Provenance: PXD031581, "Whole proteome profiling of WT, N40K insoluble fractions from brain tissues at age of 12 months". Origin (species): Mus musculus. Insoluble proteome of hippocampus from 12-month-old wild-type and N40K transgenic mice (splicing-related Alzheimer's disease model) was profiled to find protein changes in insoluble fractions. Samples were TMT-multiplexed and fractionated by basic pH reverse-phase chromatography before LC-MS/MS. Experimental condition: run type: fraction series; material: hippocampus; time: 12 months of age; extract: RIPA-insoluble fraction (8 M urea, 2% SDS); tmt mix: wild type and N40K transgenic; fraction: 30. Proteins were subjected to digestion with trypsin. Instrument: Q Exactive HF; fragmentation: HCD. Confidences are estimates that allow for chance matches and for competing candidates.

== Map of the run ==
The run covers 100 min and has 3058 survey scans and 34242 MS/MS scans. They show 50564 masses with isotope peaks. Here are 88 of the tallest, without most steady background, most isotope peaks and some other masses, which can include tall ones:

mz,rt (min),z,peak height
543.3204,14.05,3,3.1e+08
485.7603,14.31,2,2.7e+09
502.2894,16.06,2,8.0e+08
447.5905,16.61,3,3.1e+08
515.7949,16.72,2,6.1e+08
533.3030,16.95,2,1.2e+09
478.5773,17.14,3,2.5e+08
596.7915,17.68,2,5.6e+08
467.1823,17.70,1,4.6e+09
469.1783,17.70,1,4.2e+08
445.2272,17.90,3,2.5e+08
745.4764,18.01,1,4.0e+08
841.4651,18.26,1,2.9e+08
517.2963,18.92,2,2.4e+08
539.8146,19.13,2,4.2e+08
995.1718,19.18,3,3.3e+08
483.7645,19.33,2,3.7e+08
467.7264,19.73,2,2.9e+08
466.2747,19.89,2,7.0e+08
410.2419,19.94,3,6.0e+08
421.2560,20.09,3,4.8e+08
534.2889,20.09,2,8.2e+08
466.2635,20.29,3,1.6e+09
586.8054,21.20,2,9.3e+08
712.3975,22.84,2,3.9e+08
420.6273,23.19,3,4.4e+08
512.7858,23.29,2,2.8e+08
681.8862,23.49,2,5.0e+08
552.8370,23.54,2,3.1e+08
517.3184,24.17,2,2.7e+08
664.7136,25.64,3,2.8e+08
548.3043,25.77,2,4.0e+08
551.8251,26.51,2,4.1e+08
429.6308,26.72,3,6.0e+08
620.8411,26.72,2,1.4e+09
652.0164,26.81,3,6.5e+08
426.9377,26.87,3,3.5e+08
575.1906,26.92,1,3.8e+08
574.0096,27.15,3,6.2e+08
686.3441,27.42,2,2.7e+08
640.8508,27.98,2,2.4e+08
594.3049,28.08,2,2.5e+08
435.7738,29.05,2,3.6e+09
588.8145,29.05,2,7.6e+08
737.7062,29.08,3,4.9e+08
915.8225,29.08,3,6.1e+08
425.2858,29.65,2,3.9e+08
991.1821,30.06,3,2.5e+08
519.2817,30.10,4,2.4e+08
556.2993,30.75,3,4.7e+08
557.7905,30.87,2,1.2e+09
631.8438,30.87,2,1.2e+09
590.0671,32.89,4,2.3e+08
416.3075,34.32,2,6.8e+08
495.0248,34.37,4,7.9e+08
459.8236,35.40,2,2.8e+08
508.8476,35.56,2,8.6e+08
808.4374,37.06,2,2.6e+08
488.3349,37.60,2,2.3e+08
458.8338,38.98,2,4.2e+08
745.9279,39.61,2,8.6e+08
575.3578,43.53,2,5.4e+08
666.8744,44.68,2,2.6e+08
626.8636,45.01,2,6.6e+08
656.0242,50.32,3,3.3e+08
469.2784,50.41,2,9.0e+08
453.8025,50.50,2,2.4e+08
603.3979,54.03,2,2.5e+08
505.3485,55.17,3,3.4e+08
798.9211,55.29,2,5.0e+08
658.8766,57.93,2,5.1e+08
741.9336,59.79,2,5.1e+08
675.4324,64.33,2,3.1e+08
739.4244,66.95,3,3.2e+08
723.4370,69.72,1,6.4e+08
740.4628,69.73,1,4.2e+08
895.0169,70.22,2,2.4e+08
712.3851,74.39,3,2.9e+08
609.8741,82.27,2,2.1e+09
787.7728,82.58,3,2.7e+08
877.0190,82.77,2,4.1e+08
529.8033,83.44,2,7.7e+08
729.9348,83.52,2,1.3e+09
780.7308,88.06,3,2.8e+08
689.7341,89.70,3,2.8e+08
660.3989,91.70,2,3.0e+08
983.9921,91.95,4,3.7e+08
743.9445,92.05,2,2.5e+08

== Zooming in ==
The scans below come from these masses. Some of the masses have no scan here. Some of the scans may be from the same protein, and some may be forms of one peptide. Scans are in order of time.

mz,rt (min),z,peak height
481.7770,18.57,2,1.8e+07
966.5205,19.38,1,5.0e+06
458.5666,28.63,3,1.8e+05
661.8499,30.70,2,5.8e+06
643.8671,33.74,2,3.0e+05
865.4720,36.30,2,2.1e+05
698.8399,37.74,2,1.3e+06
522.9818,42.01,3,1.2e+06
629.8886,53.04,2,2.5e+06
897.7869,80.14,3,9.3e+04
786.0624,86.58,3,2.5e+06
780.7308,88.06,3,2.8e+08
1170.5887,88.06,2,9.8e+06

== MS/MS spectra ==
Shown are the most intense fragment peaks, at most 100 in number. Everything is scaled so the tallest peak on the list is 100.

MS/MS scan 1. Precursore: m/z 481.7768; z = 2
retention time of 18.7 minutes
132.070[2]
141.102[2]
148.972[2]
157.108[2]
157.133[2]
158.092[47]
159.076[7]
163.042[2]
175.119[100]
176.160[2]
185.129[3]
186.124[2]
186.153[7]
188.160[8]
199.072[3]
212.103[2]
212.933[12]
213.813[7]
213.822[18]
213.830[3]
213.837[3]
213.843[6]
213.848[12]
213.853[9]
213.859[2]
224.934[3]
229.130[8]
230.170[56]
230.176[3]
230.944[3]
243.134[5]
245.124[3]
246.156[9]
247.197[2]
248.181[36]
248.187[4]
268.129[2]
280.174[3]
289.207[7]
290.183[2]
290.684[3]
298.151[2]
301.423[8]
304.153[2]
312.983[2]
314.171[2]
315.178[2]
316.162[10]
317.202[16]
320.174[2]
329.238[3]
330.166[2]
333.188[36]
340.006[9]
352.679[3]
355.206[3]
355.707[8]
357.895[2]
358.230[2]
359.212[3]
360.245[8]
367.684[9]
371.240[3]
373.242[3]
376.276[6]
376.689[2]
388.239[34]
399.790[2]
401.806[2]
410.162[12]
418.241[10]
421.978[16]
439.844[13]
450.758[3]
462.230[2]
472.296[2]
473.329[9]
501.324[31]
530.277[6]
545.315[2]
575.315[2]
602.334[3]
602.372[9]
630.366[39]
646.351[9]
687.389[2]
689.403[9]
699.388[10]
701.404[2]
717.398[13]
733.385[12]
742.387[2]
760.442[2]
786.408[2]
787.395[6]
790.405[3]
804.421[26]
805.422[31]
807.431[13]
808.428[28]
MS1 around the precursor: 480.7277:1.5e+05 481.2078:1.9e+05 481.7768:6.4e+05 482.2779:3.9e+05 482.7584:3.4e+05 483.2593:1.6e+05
Explained peaks: y1 +R (175.119); y2 +A (246.156); y3 +S (333.188); y4 +E (462.230); y5 +L (575.315); y6 +A (646.351); b1 +[+229.1629]-S (317.202); b2 +A (388.239); b3 +L (501.324); b4 +E (630.366); b5 +S (717.398); y1-18 (157.108); y1-17 (158.092); y2-17 (229.130); y3-18 (315.178); y3-17 (316.162); b5-18 (699.388); a1 (289.207); a2 (360.245); a3 (473.329); a4 (602.372); a5 (689.403); int. AL-28 (157.133); int. SA (159.076); int. AL (185.129); int. LE (243.134); int. ALE (314.171); int. LES (330.166); intact tag (230.170)
Matches:
1) [+229.1629]-SALESAR 85%
2) [+229.1629]-SAIESAR 10%

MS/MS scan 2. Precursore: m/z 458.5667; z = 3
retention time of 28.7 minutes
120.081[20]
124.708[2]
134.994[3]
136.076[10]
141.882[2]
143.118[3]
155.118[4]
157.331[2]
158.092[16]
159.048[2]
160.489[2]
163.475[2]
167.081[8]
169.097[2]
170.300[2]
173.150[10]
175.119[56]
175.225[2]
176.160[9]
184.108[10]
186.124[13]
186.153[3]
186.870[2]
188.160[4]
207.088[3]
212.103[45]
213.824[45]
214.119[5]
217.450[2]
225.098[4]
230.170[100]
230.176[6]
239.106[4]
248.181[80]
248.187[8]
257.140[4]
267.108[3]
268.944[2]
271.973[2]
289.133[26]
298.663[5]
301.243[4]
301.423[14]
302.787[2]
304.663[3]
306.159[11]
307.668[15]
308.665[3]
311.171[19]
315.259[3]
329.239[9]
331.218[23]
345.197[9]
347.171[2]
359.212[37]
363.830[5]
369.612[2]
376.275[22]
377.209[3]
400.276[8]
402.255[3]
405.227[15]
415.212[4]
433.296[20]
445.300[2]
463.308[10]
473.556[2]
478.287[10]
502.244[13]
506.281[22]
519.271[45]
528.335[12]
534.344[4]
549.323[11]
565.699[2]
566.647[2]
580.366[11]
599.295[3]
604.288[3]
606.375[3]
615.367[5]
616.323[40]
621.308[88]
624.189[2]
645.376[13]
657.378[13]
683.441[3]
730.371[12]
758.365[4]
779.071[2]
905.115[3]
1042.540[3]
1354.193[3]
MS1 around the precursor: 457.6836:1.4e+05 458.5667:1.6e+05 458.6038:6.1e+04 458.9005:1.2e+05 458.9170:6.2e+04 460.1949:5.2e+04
Explained peaks: y1 +R (175.119); y2 +M (306.159); y3 +V (405.227); y4 +N (519.271); y5 +P (616.323); y5^2+ (308.665); b1 +[+229.1629]-E (359.212); b2 +F (506.281); b3 +D (621.308); b4 +H (758.365); y1-17 (158.092); y2-17 (289.133); y4-17 (502.244); y5-17 (599.295); a1 (331.218); a2 (478.287); a4 (730.371); int. PNV (311.171); F immonium (120.081); intact tag (230.170)
Matches:
1) [+229.1629]-EFDHPNVMR 99%

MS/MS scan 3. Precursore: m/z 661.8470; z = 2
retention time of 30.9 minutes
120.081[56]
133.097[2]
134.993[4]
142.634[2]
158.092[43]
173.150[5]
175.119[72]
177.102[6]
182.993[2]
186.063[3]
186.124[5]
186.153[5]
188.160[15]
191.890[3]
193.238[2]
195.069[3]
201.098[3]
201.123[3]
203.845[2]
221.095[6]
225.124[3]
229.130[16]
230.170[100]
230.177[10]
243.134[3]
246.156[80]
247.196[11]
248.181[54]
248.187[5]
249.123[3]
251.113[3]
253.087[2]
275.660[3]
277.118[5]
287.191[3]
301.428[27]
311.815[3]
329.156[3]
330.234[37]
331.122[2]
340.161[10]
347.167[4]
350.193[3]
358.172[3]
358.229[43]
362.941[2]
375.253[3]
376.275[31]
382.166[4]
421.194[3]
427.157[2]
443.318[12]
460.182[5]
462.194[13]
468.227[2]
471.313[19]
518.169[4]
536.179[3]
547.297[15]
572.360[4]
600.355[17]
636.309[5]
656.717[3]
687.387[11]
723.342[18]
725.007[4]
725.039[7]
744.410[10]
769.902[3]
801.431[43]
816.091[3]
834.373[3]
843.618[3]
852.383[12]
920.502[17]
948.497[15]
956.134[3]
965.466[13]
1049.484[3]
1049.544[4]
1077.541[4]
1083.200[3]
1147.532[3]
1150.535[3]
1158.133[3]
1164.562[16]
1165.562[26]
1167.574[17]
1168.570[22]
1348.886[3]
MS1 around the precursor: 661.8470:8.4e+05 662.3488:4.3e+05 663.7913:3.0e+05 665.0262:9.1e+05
Explained peaks: y1 +R (175.119); y2 +A (246.156); y6 (636.309); y7 +S (723.342); y8 +E (852.383); y9 +L (965.466); b1 +[+229.1629]-Q (358.229); b2 +L (471.313); b3 +E (600.355); b4 +S (687.387); b5 +G (744.410); b6 +G (801.431); b7 +F (948.497); b8 +E (1077.541); y1-17 (158.092); y2-17 (229.130); y3-17 (358.172); y8-18 (834.373); a1 (330.234); a2 (443.318); a3 (572.360); a7 (920.502); a8 (1049.544); int. LE-18 (225.124); int. LE (243.134); int. FE-28 (249.123); int. FE (277.118); int. ESGG (331.122); F immonium (120.081); intact tag (230.170)
Matches:
1) [+229.1629]-QLESGGFEAR 99%

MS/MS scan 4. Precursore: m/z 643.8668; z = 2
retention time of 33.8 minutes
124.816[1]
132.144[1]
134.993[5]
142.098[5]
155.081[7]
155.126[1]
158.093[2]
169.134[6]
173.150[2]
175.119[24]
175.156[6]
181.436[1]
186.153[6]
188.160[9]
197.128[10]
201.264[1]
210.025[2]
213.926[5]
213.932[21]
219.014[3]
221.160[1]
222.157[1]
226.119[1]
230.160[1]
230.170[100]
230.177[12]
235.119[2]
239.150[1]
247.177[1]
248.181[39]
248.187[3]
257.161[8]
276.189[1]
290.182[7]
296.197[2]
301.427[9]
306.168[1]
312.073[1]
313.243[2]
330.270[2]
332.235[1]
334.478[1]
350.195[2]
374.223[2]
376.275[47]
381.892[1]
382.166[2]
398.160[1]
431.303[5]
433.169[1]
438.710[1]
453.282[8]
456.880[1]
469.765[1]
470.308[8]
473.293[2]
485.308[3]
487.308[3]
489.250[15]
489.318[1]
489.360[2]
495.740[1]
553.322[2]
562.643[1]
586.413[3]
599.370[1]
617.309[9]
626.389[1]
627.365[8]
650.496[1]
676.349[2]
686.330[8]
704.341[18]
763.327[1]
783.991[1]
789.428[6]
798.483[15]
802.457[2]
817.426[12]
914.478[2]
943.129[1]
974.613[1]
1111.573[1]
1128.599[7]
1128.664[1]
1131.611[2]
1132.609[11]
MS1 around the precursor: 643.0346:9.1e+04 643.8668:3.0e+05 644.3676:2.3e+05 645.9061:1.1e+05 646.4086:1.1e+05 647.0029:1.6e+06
Explained peaks: y1 +R (175.119); y4 +PVV (470.308); y7 +QSL (798.483); b2 +[+229.1629]-GS (374.223); b3 +D (489.250); b4 +Q (617.309); b5 +S (704.341); b6 +L (817.426); b7 +P (914.478); y1-17 (158.093); y2-17 (257.161); y4-17 (453.282); b5-18 (686.330); a5 (676.349); a6 (789.428); int. PVV (296.197); intact tag (230.170)
Matches:
1) [+229.1629]-GSDQSLPVVR 99%

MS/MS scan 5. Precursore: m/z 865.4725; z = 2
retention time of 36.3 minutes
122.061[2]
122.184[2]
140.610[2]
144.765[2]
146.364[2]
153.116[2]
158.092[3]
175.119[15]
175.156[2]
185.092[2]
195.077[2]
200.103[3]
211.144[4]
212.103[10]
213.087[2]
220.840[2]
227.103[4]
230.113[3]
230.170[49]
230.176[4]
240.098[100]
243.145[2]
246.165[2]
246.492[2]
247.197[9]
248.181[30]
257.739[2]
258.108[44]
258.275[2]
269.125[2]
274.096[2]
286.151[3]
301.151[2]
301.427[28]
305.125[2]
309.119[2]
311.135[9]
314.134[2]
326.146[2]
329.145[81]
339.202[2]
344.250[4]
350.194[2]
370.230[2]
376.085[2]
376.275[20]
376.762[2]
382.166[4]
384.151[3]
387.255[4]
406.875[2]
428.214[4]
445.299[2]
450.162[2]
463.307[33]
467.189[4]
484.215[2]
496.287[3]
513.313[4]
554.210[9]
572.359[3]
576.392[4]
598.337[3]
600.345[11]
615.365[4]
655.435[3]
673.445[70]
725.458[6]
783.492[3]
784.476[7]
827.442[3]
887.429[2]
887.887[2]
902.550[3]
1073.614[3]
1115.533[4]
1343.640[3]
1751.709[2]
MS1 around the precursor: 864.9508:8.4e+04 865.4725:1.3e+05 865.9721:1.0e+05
Explained peaks: y1 +K[+229.1629] (376.275); y2 +S (463.307); y3 +L (576.392); y4 +P (673.445); y6 +TQ (902.550); y8 +NG (1073.614); b2 +[+42.0106]-SQ (258.108); b3 +A (329.145); b4 +V (428.214); y2-18 (445.299); y4-18 (655.435); y5-18 (783.492); y5-17 (784.476); b2-18 (240.098); b3-18 (311.135); a2 (230.113); a3 (301.151); int. QA (200.103); int. PL (211.144); int. QPL (339.202); intact tag (230.170)
Matches:
1) [+42.0106]-SQAVQTNGTQPLSK[+229.1629] 99%

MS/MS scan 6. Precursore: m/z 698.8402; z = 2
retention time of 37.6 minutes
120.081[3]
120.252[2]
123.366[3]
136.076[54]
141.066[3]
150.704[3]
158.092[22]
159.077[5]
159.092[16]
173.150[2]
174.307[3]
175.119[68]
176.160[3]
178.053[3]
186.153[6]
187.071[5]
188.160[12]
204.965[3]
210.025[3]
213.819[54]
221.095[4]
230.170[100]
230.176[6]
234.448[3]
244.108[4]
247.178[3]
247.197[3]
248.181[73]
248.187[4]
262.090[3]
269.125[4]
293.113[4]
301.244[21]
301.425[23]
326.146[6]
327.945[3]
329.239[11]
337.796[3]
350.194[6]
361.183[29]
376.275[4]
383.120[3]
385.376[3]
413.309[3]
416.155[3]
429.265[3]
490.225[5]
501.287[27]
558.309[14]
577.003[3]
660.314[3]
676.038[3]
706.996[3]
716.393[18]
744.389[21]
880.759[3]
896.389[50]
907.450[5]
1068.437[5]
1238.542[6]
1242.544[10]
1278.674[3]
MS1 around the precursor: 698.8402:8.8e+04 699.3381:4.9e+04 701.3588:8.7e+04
Explained peaks: y1 +R (175.119); y3 +GE (361.183); y4 +E (490.225); y7 +GWY (896.389); y9 +GD (1068.437); b1 +[+229.1629]-V (329.239); b3 +GD (501.287); b4 +G (558.309); b5 +W (744.389); b6 +Y (907.450); y1-17 (158.092); a1 (301.244); a5 (716.393); int. EG-28 (159.077); int. EG (187.071); int. GW (244.108); int. YE (293.113); int. GDGW (416.155); Y immonium (136.076); W immonium (159.092); intact tag (230.170)
Matches:
1) [+229.1629]-VGDGWYEGER 99%

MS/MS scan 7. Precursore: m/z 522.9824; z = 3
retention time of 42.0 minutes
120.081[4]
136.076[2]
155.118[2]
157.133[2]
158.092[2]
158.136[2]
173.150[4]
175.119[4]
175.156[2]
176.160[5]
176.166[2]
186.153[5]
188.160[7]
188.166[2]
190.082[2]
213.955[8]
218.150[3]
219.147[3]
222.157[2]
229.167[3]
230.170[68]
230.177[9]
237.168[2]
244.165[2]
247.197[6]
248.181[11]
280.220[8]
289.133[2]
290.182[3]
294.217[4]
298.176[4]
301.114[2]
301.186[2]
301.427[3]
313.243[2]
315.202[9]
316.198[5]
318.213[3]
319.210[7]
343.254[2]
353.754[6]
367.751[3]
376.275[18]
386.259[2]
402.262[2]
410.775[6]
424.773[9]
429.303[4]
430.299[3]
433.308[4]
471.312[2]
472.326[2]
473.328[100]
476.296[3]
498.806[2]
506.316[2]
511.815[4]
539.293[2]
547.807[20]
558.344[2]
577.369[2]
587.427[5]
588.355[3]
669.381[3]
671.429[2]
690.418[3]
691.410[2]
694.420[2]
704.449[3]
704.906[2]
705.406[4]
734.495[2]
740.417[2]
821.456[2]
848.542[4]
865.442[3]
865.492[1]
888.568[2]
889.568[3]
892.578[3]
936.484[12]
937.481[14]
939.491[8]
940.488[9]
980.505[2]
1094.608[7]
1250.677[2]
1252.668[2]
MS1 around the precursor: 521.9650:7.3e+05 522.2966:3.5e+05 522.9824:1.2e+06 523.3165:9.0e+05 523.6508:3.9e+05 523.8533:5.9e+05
Explained peaks: y1 +K[+229.1629] (376.275); y2 +P (473.328); y2^2+ (237.168); y3 +D (588.355); y6 +FNM (980.505); b1 +[+229.1629]-K[+229.1629] (587.427); b1^2+ (294.217); b2 +F (734.495); b2^2+ (367.751); b3 +N (848.542); b3^2+ (424.773); b5 +MD (1094.608); b5^2+ (547.807); b5-17^2+ (539.293); F immonium (120.081); intact tag (230.170)
Matches:
1) [+229.1629]-K[+229.1629]FNMDPK[+229.1629] 99%

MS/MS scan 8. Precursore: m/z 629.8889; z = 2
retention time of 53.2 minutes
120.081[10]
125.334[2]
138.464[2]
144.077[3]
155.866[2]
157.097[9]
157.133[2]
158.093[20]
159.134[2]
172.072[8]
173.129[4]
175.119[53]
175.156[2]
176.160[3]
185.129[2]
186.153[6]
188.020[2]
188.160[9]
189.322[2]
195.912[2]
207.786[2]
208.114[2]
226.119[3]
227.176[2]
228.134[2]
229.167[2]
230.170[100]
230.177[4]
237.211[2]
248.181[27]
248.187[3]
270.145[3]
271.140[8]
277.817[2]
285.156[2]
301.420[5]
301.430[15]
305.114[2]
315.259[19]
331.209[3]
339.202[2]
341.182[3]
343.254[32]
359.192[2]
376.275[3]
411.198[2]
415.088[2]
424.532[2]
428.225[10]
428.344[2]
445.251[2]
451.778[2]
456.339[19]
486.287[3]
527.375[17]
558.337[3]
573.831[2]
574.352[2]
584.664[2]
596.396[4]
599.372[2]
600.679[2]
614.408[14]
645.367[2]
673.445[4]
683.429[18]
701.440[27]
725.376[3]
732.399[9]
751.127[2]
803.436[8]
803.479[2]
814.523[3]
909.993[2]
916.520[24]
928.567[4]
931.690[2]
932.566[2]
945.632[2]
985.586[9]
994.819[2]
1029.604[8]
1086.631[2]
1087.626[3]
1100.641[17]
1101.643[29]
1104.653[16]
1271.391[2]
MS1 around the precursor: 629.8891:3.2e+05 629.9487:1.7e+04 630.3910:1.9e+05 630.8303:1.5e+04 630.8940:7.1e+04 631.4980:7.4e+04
Explained peaks: y1 +R (175.119); y3 +GV (331.209); y4 +N (445.251); y5 +I (558.337); y6 +S (645.367); y7 +S (732.399); y8 +A (803.436); y9 +L (916.520); b1 +[+229.1629]-L (343.254); b2 +L (456.339); b3 +A (527.375); b4 +S (614.408); b5 +S (701.440); b6 +I (814.523); b7 +N (928.567); b8 +G (985.586); y1-17 (158.093); y4-17 (428.225); b4-18 (596.396); b5-18 (683.429); a1 (315.259); a2 (428.344); a5 (673.445); int. NG-28 (144.077); int. GV (157.097); int. LA-28 (157.133); int. NG (172.072); int. LA (185.129); int. IN (228.134); int. NGV (271.140); int. ING (285.156); int. LASS (359.192); intact tag (230.170)
Matches:
1) [+229.1629]-LLASSINGVR 99%

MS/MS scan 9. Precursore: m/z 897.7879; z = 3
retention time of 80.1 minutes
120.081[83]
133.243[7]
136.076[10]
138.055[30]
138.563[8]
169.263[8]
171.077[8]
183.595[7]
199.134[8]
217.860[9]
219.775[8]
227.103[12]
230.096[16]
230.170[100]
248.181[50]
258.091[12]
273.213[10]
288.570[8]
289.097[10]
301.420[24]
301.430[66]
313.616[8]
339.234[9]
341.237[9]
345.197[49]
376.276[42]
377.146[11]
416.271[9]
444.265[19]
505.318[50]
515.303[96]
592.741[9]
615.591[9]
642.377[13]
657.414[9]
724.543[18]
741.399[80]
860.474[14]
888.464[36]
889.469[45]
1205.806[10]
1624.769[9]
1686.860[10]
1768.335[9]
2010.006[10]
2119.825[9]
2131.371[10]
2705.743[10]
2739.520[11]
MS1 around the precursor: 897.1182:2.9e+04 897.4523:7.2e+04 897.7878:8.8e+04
Explained peaks: y1 +K[+229.1629] (376.276); y2 +E (505.318); y3 +H (642.377); b1 +[+229.1629]-D (345.197); b2 +V (444.265); b3 +A (515.303); b5 +PE (741.399); b6 +F (888.464); a2 (416.271); a6 (860.474); int. PE (227.103); int. PC[+57.0215]-28 (230.096); int. PC[+57.0215] (258.091); int. C[+57.0215]Q (289.097); int. GGFD (377.146); F immonium (120.081); intact tag (230.170); b6 isotope (889.469)
Matches:
1) [+229.1629]-DVAPEFVPC[+57.0215]QGEGGFDLHEK[+229.1629] at M+2 90%

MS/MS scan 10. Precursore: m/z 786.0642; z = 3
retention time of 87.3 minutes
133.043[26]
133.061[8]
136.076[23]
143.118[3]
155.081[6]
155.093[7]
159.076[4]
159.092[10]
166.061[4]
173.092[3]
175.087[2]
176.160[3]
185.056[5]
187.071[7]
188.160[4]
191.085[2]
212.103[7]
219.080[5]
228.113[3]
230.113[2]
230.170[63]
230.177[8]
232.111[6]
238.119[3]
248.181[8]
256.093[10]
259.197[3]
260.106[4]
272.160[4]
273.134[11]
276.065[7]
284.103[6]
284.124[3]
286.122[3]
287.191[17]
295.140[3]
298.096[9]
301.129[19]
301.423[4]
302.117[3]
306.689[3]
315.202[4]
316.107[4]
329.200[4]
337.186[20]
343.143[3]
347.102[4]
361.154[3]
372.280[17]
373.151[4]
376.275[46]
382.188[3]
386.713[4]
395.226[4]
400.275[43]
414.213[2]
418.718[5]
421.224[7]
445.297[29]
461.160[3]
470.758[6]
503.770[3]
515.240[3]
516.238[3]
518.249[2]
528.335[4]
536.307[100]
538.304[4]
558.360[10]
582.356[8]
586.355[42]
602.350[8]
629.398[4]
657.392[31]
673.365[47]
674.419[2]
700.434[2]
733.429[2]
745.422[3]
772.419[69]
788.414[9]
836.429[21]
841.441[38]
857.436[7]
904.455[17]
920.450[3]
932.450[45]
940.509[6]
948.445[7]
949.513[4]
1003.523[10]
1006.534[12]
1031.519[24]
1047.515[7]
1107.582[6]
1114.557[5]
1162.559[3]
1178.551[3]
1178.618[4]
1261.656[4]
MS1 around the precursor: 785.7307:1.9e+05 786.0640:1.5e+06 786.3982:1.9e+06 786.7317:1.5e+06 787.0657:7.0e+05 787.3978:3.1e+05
Explained peaks: y1 +K[+229.1629] (376.275); y2 +C[+57.0215] (536.307); y3 +H (673.365); y3^2+ (337.186); y4 +Y (836.429); y4^2+ (418.718); y5 +L (949.513); y6 +G (1006.534); y6^2+ (503.770); y7 +T (1107.582); y8 +A (1178.618); b1 +[+229.1629]-G (287.191); b2 +L (400.275); b3 +W (586.355); b4 +A (657.392); b5 +D (772.419); b6 +C[+57.0215] (932.450); b7 +V (1031.519); b8 +M[+15.9949] (1178.551); y9-64 (1261.656); b8-64 (1114.557); a1 (259.197); a2 (372.280); a3 (558.360); a4 (629.398); a6 (904.455); a7 (1003.523); int. AT-18 (155.081); int. TG (159.076); int. AT (173.092); int. AD (187.071); int. M[+15.9949]A-28 (191.085); int. ATG-18 (212.103); int. M[+15.9949]A (219.080); int. ATG (230.113); int. C[+57.0215]V-28 (232.111); int. C[+57.0215]V (260.106); int. TGL (272.160); int. YH-28 (273.134); int. DC[+57.0215] (276.065); int. HC[+57.0215] (298.096); int. YH (301.129); int. ADC[+57.0215] (347.102); int. WAD (373.151); int. LYH (414.213); int. YHC[+57.0215] (461.160); C(cam) immonium (133.043); Y immonium (136.076); W immonium (159.092); intact tag (230.170)
Matches:
1) [+229.1629]-GLWADC[+57.0215]VM[+15.9949]ATGLYHC[+57.0215]K[+229.1629] 99%

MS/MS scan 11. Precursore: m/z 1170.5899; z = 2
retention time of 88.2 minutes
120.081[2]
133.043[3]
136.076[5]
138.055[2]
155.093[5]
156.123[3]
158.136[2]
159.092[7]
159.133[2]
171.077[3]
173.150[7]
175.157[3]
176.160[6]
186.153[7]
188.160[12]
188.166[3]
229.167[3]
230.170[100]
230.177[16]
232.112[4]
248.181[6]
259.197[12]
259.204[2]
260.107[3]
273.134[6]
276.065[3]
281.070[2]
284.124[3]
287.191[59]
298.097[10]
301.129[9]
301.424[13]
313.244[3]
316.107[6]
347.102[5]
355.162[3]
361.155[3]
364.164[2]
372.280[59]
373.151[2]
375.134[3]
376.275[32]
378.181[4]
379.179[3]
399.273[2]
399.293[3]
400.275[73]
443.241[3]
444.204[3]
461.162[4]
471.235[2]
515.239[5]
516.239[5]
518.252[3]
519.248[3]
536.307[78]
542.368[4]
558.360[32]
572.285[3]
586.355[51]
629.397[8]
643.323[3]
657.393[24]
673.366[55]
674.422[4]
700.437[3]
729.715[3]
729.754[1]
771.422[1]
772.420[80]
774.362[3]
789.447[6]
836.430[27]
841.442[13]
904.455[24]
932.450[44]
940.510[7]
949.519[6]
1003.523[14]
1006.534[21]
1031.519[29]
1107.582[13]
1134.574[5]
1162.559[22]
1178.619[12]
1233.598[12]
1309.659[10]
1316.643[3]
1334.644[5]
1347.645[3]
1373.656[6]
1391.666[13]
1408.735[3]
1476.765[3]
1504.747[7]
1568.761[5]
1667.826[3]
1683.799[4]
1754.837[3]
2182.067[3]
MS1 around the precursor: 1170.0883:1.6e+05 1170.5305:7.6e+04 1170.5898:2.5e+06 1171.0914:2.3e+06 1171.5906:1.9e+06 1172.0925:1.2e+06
Compared with scan 10, this peptide measures about 16.01 Da lighter. The peaks in common include scan 10's y1, y2, y3, y4, y5, y6, y7 and y8. Shifted by that mass: that scan's b8 to 1162.559.
Explained peaks: y1 +K[+229.1629] (376.275); y2 +C[+57.0215] (536.307); y3 +H (673.366); y4 +Y (836.430); y5 +L (949.519); y6 +G (1006.534); y7 +T (1107.582); y8 +A (1178.619); y9 +M (1309.659); y10 +V (1408.735); y11 +C[+57.0215] (1568.761); y12 +D (1683.799); y13 +A (1754.837); b1 +[+229.1629]-G (287.191); b2 +L (400.275); b3 +W (586.355); b4 +A (657.393); b5 +D (772.420); b6 +C[+57.0215] (932.450); b7 +V (1031.519); b8 +M (1162.559); b9 +A (1233.598); b10 +T (1334.644); b11 +G (1391.666); b12 +L (1504.747); b13 +Y (1667.826); b10-18 (1316.643); b11-18 (1373.656); a1 (259.197); a2 (372.280); a3 (558.360); a4 (629.397); a6 (904.455); a7 (1003.523); a12 (1476.765); int. C[+57.0215]V-28 (232.112); int. C[+57.0215]V (260.107); int. YH-28 (273.134); int. DC[+57.0215] (276.065); int. HC[+57.0215] (298.097); int. YH (301.129); int. ADC[+57.0215] (347.102); int. MATG (361.155); int. WAD (373.151); int. DC[+57.0215]V (375.134); int. YHC[+57.0215] (461.162); int. GLYH (471.235); C(cam) immonium (133.043); Y immonium (136.076); W immonium (159.092); intact tag (230.170)
Matches:
1) [+229.1629]-GLWADC[+57.0215]VMATGLYHC[+57.0215]K[+229.1629] 99%

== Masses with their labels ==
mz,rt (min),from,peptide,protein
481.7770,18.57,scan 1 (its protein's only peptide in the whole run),[+229.1629]-SALESAR,Ccdc177 (or a close relative) (rests on one peptide)
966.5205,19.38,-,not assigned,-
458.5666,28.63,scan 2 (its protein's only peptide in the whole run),[+229.1629]-EFDHPNVMR,Axl (rests on one peptide)
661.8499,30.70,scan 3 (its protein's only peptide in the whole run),[+229.1629]-QLESGGFEAR,Exoc8 (rests on one peptide)
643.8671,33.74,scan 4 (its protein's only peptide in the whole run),[+229.1629]-GSDQSLPVVR,Ddx28 (rests on one peptide)
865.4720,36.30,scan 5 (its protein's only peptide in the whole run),[+42.0106]-SQAVQTNGTQPLSK[+229.1629],Rnf2 (rests on one peptide)
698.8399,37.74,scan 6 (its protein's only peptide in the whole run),[+229.1629]-VGDGWYEGER,Arhgef26 (rests on one peptide)
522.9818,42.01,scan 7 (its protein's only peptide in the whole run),[+229.1629]-K[+229.1629]FNMDPK[+229.1629],Cyth1 (or a close relative) (rests on one peptide)
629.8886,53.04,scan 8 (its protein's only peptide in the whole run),[+229.1629]-LLASSINGVR,Trim32 (rests on one peptide)
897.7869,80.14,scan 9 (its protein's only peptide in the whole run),[+229.1629]-DVAPEFVPC[+57.0215]QGEGGFDLHEK[+229.1629] at M+2,Cep152 (rests on one peptide)
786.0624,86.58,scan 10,[+229.1629]-GLWADC[+57.0215]VM[+15.9949]ATGLYHC[+57.0215]K[+229.1629],Cldn11
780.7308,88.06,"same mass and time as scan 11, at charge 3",[+229.1629]-GLWADC[+57.0215]VMATGLYHC[+57.0215]K[+229.1629],Cldn11
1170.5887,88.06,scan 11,[+229.1629]-GLWADC[+57.0215]VMATGLYHC[+57.0215]K[+229.1629],Cldn11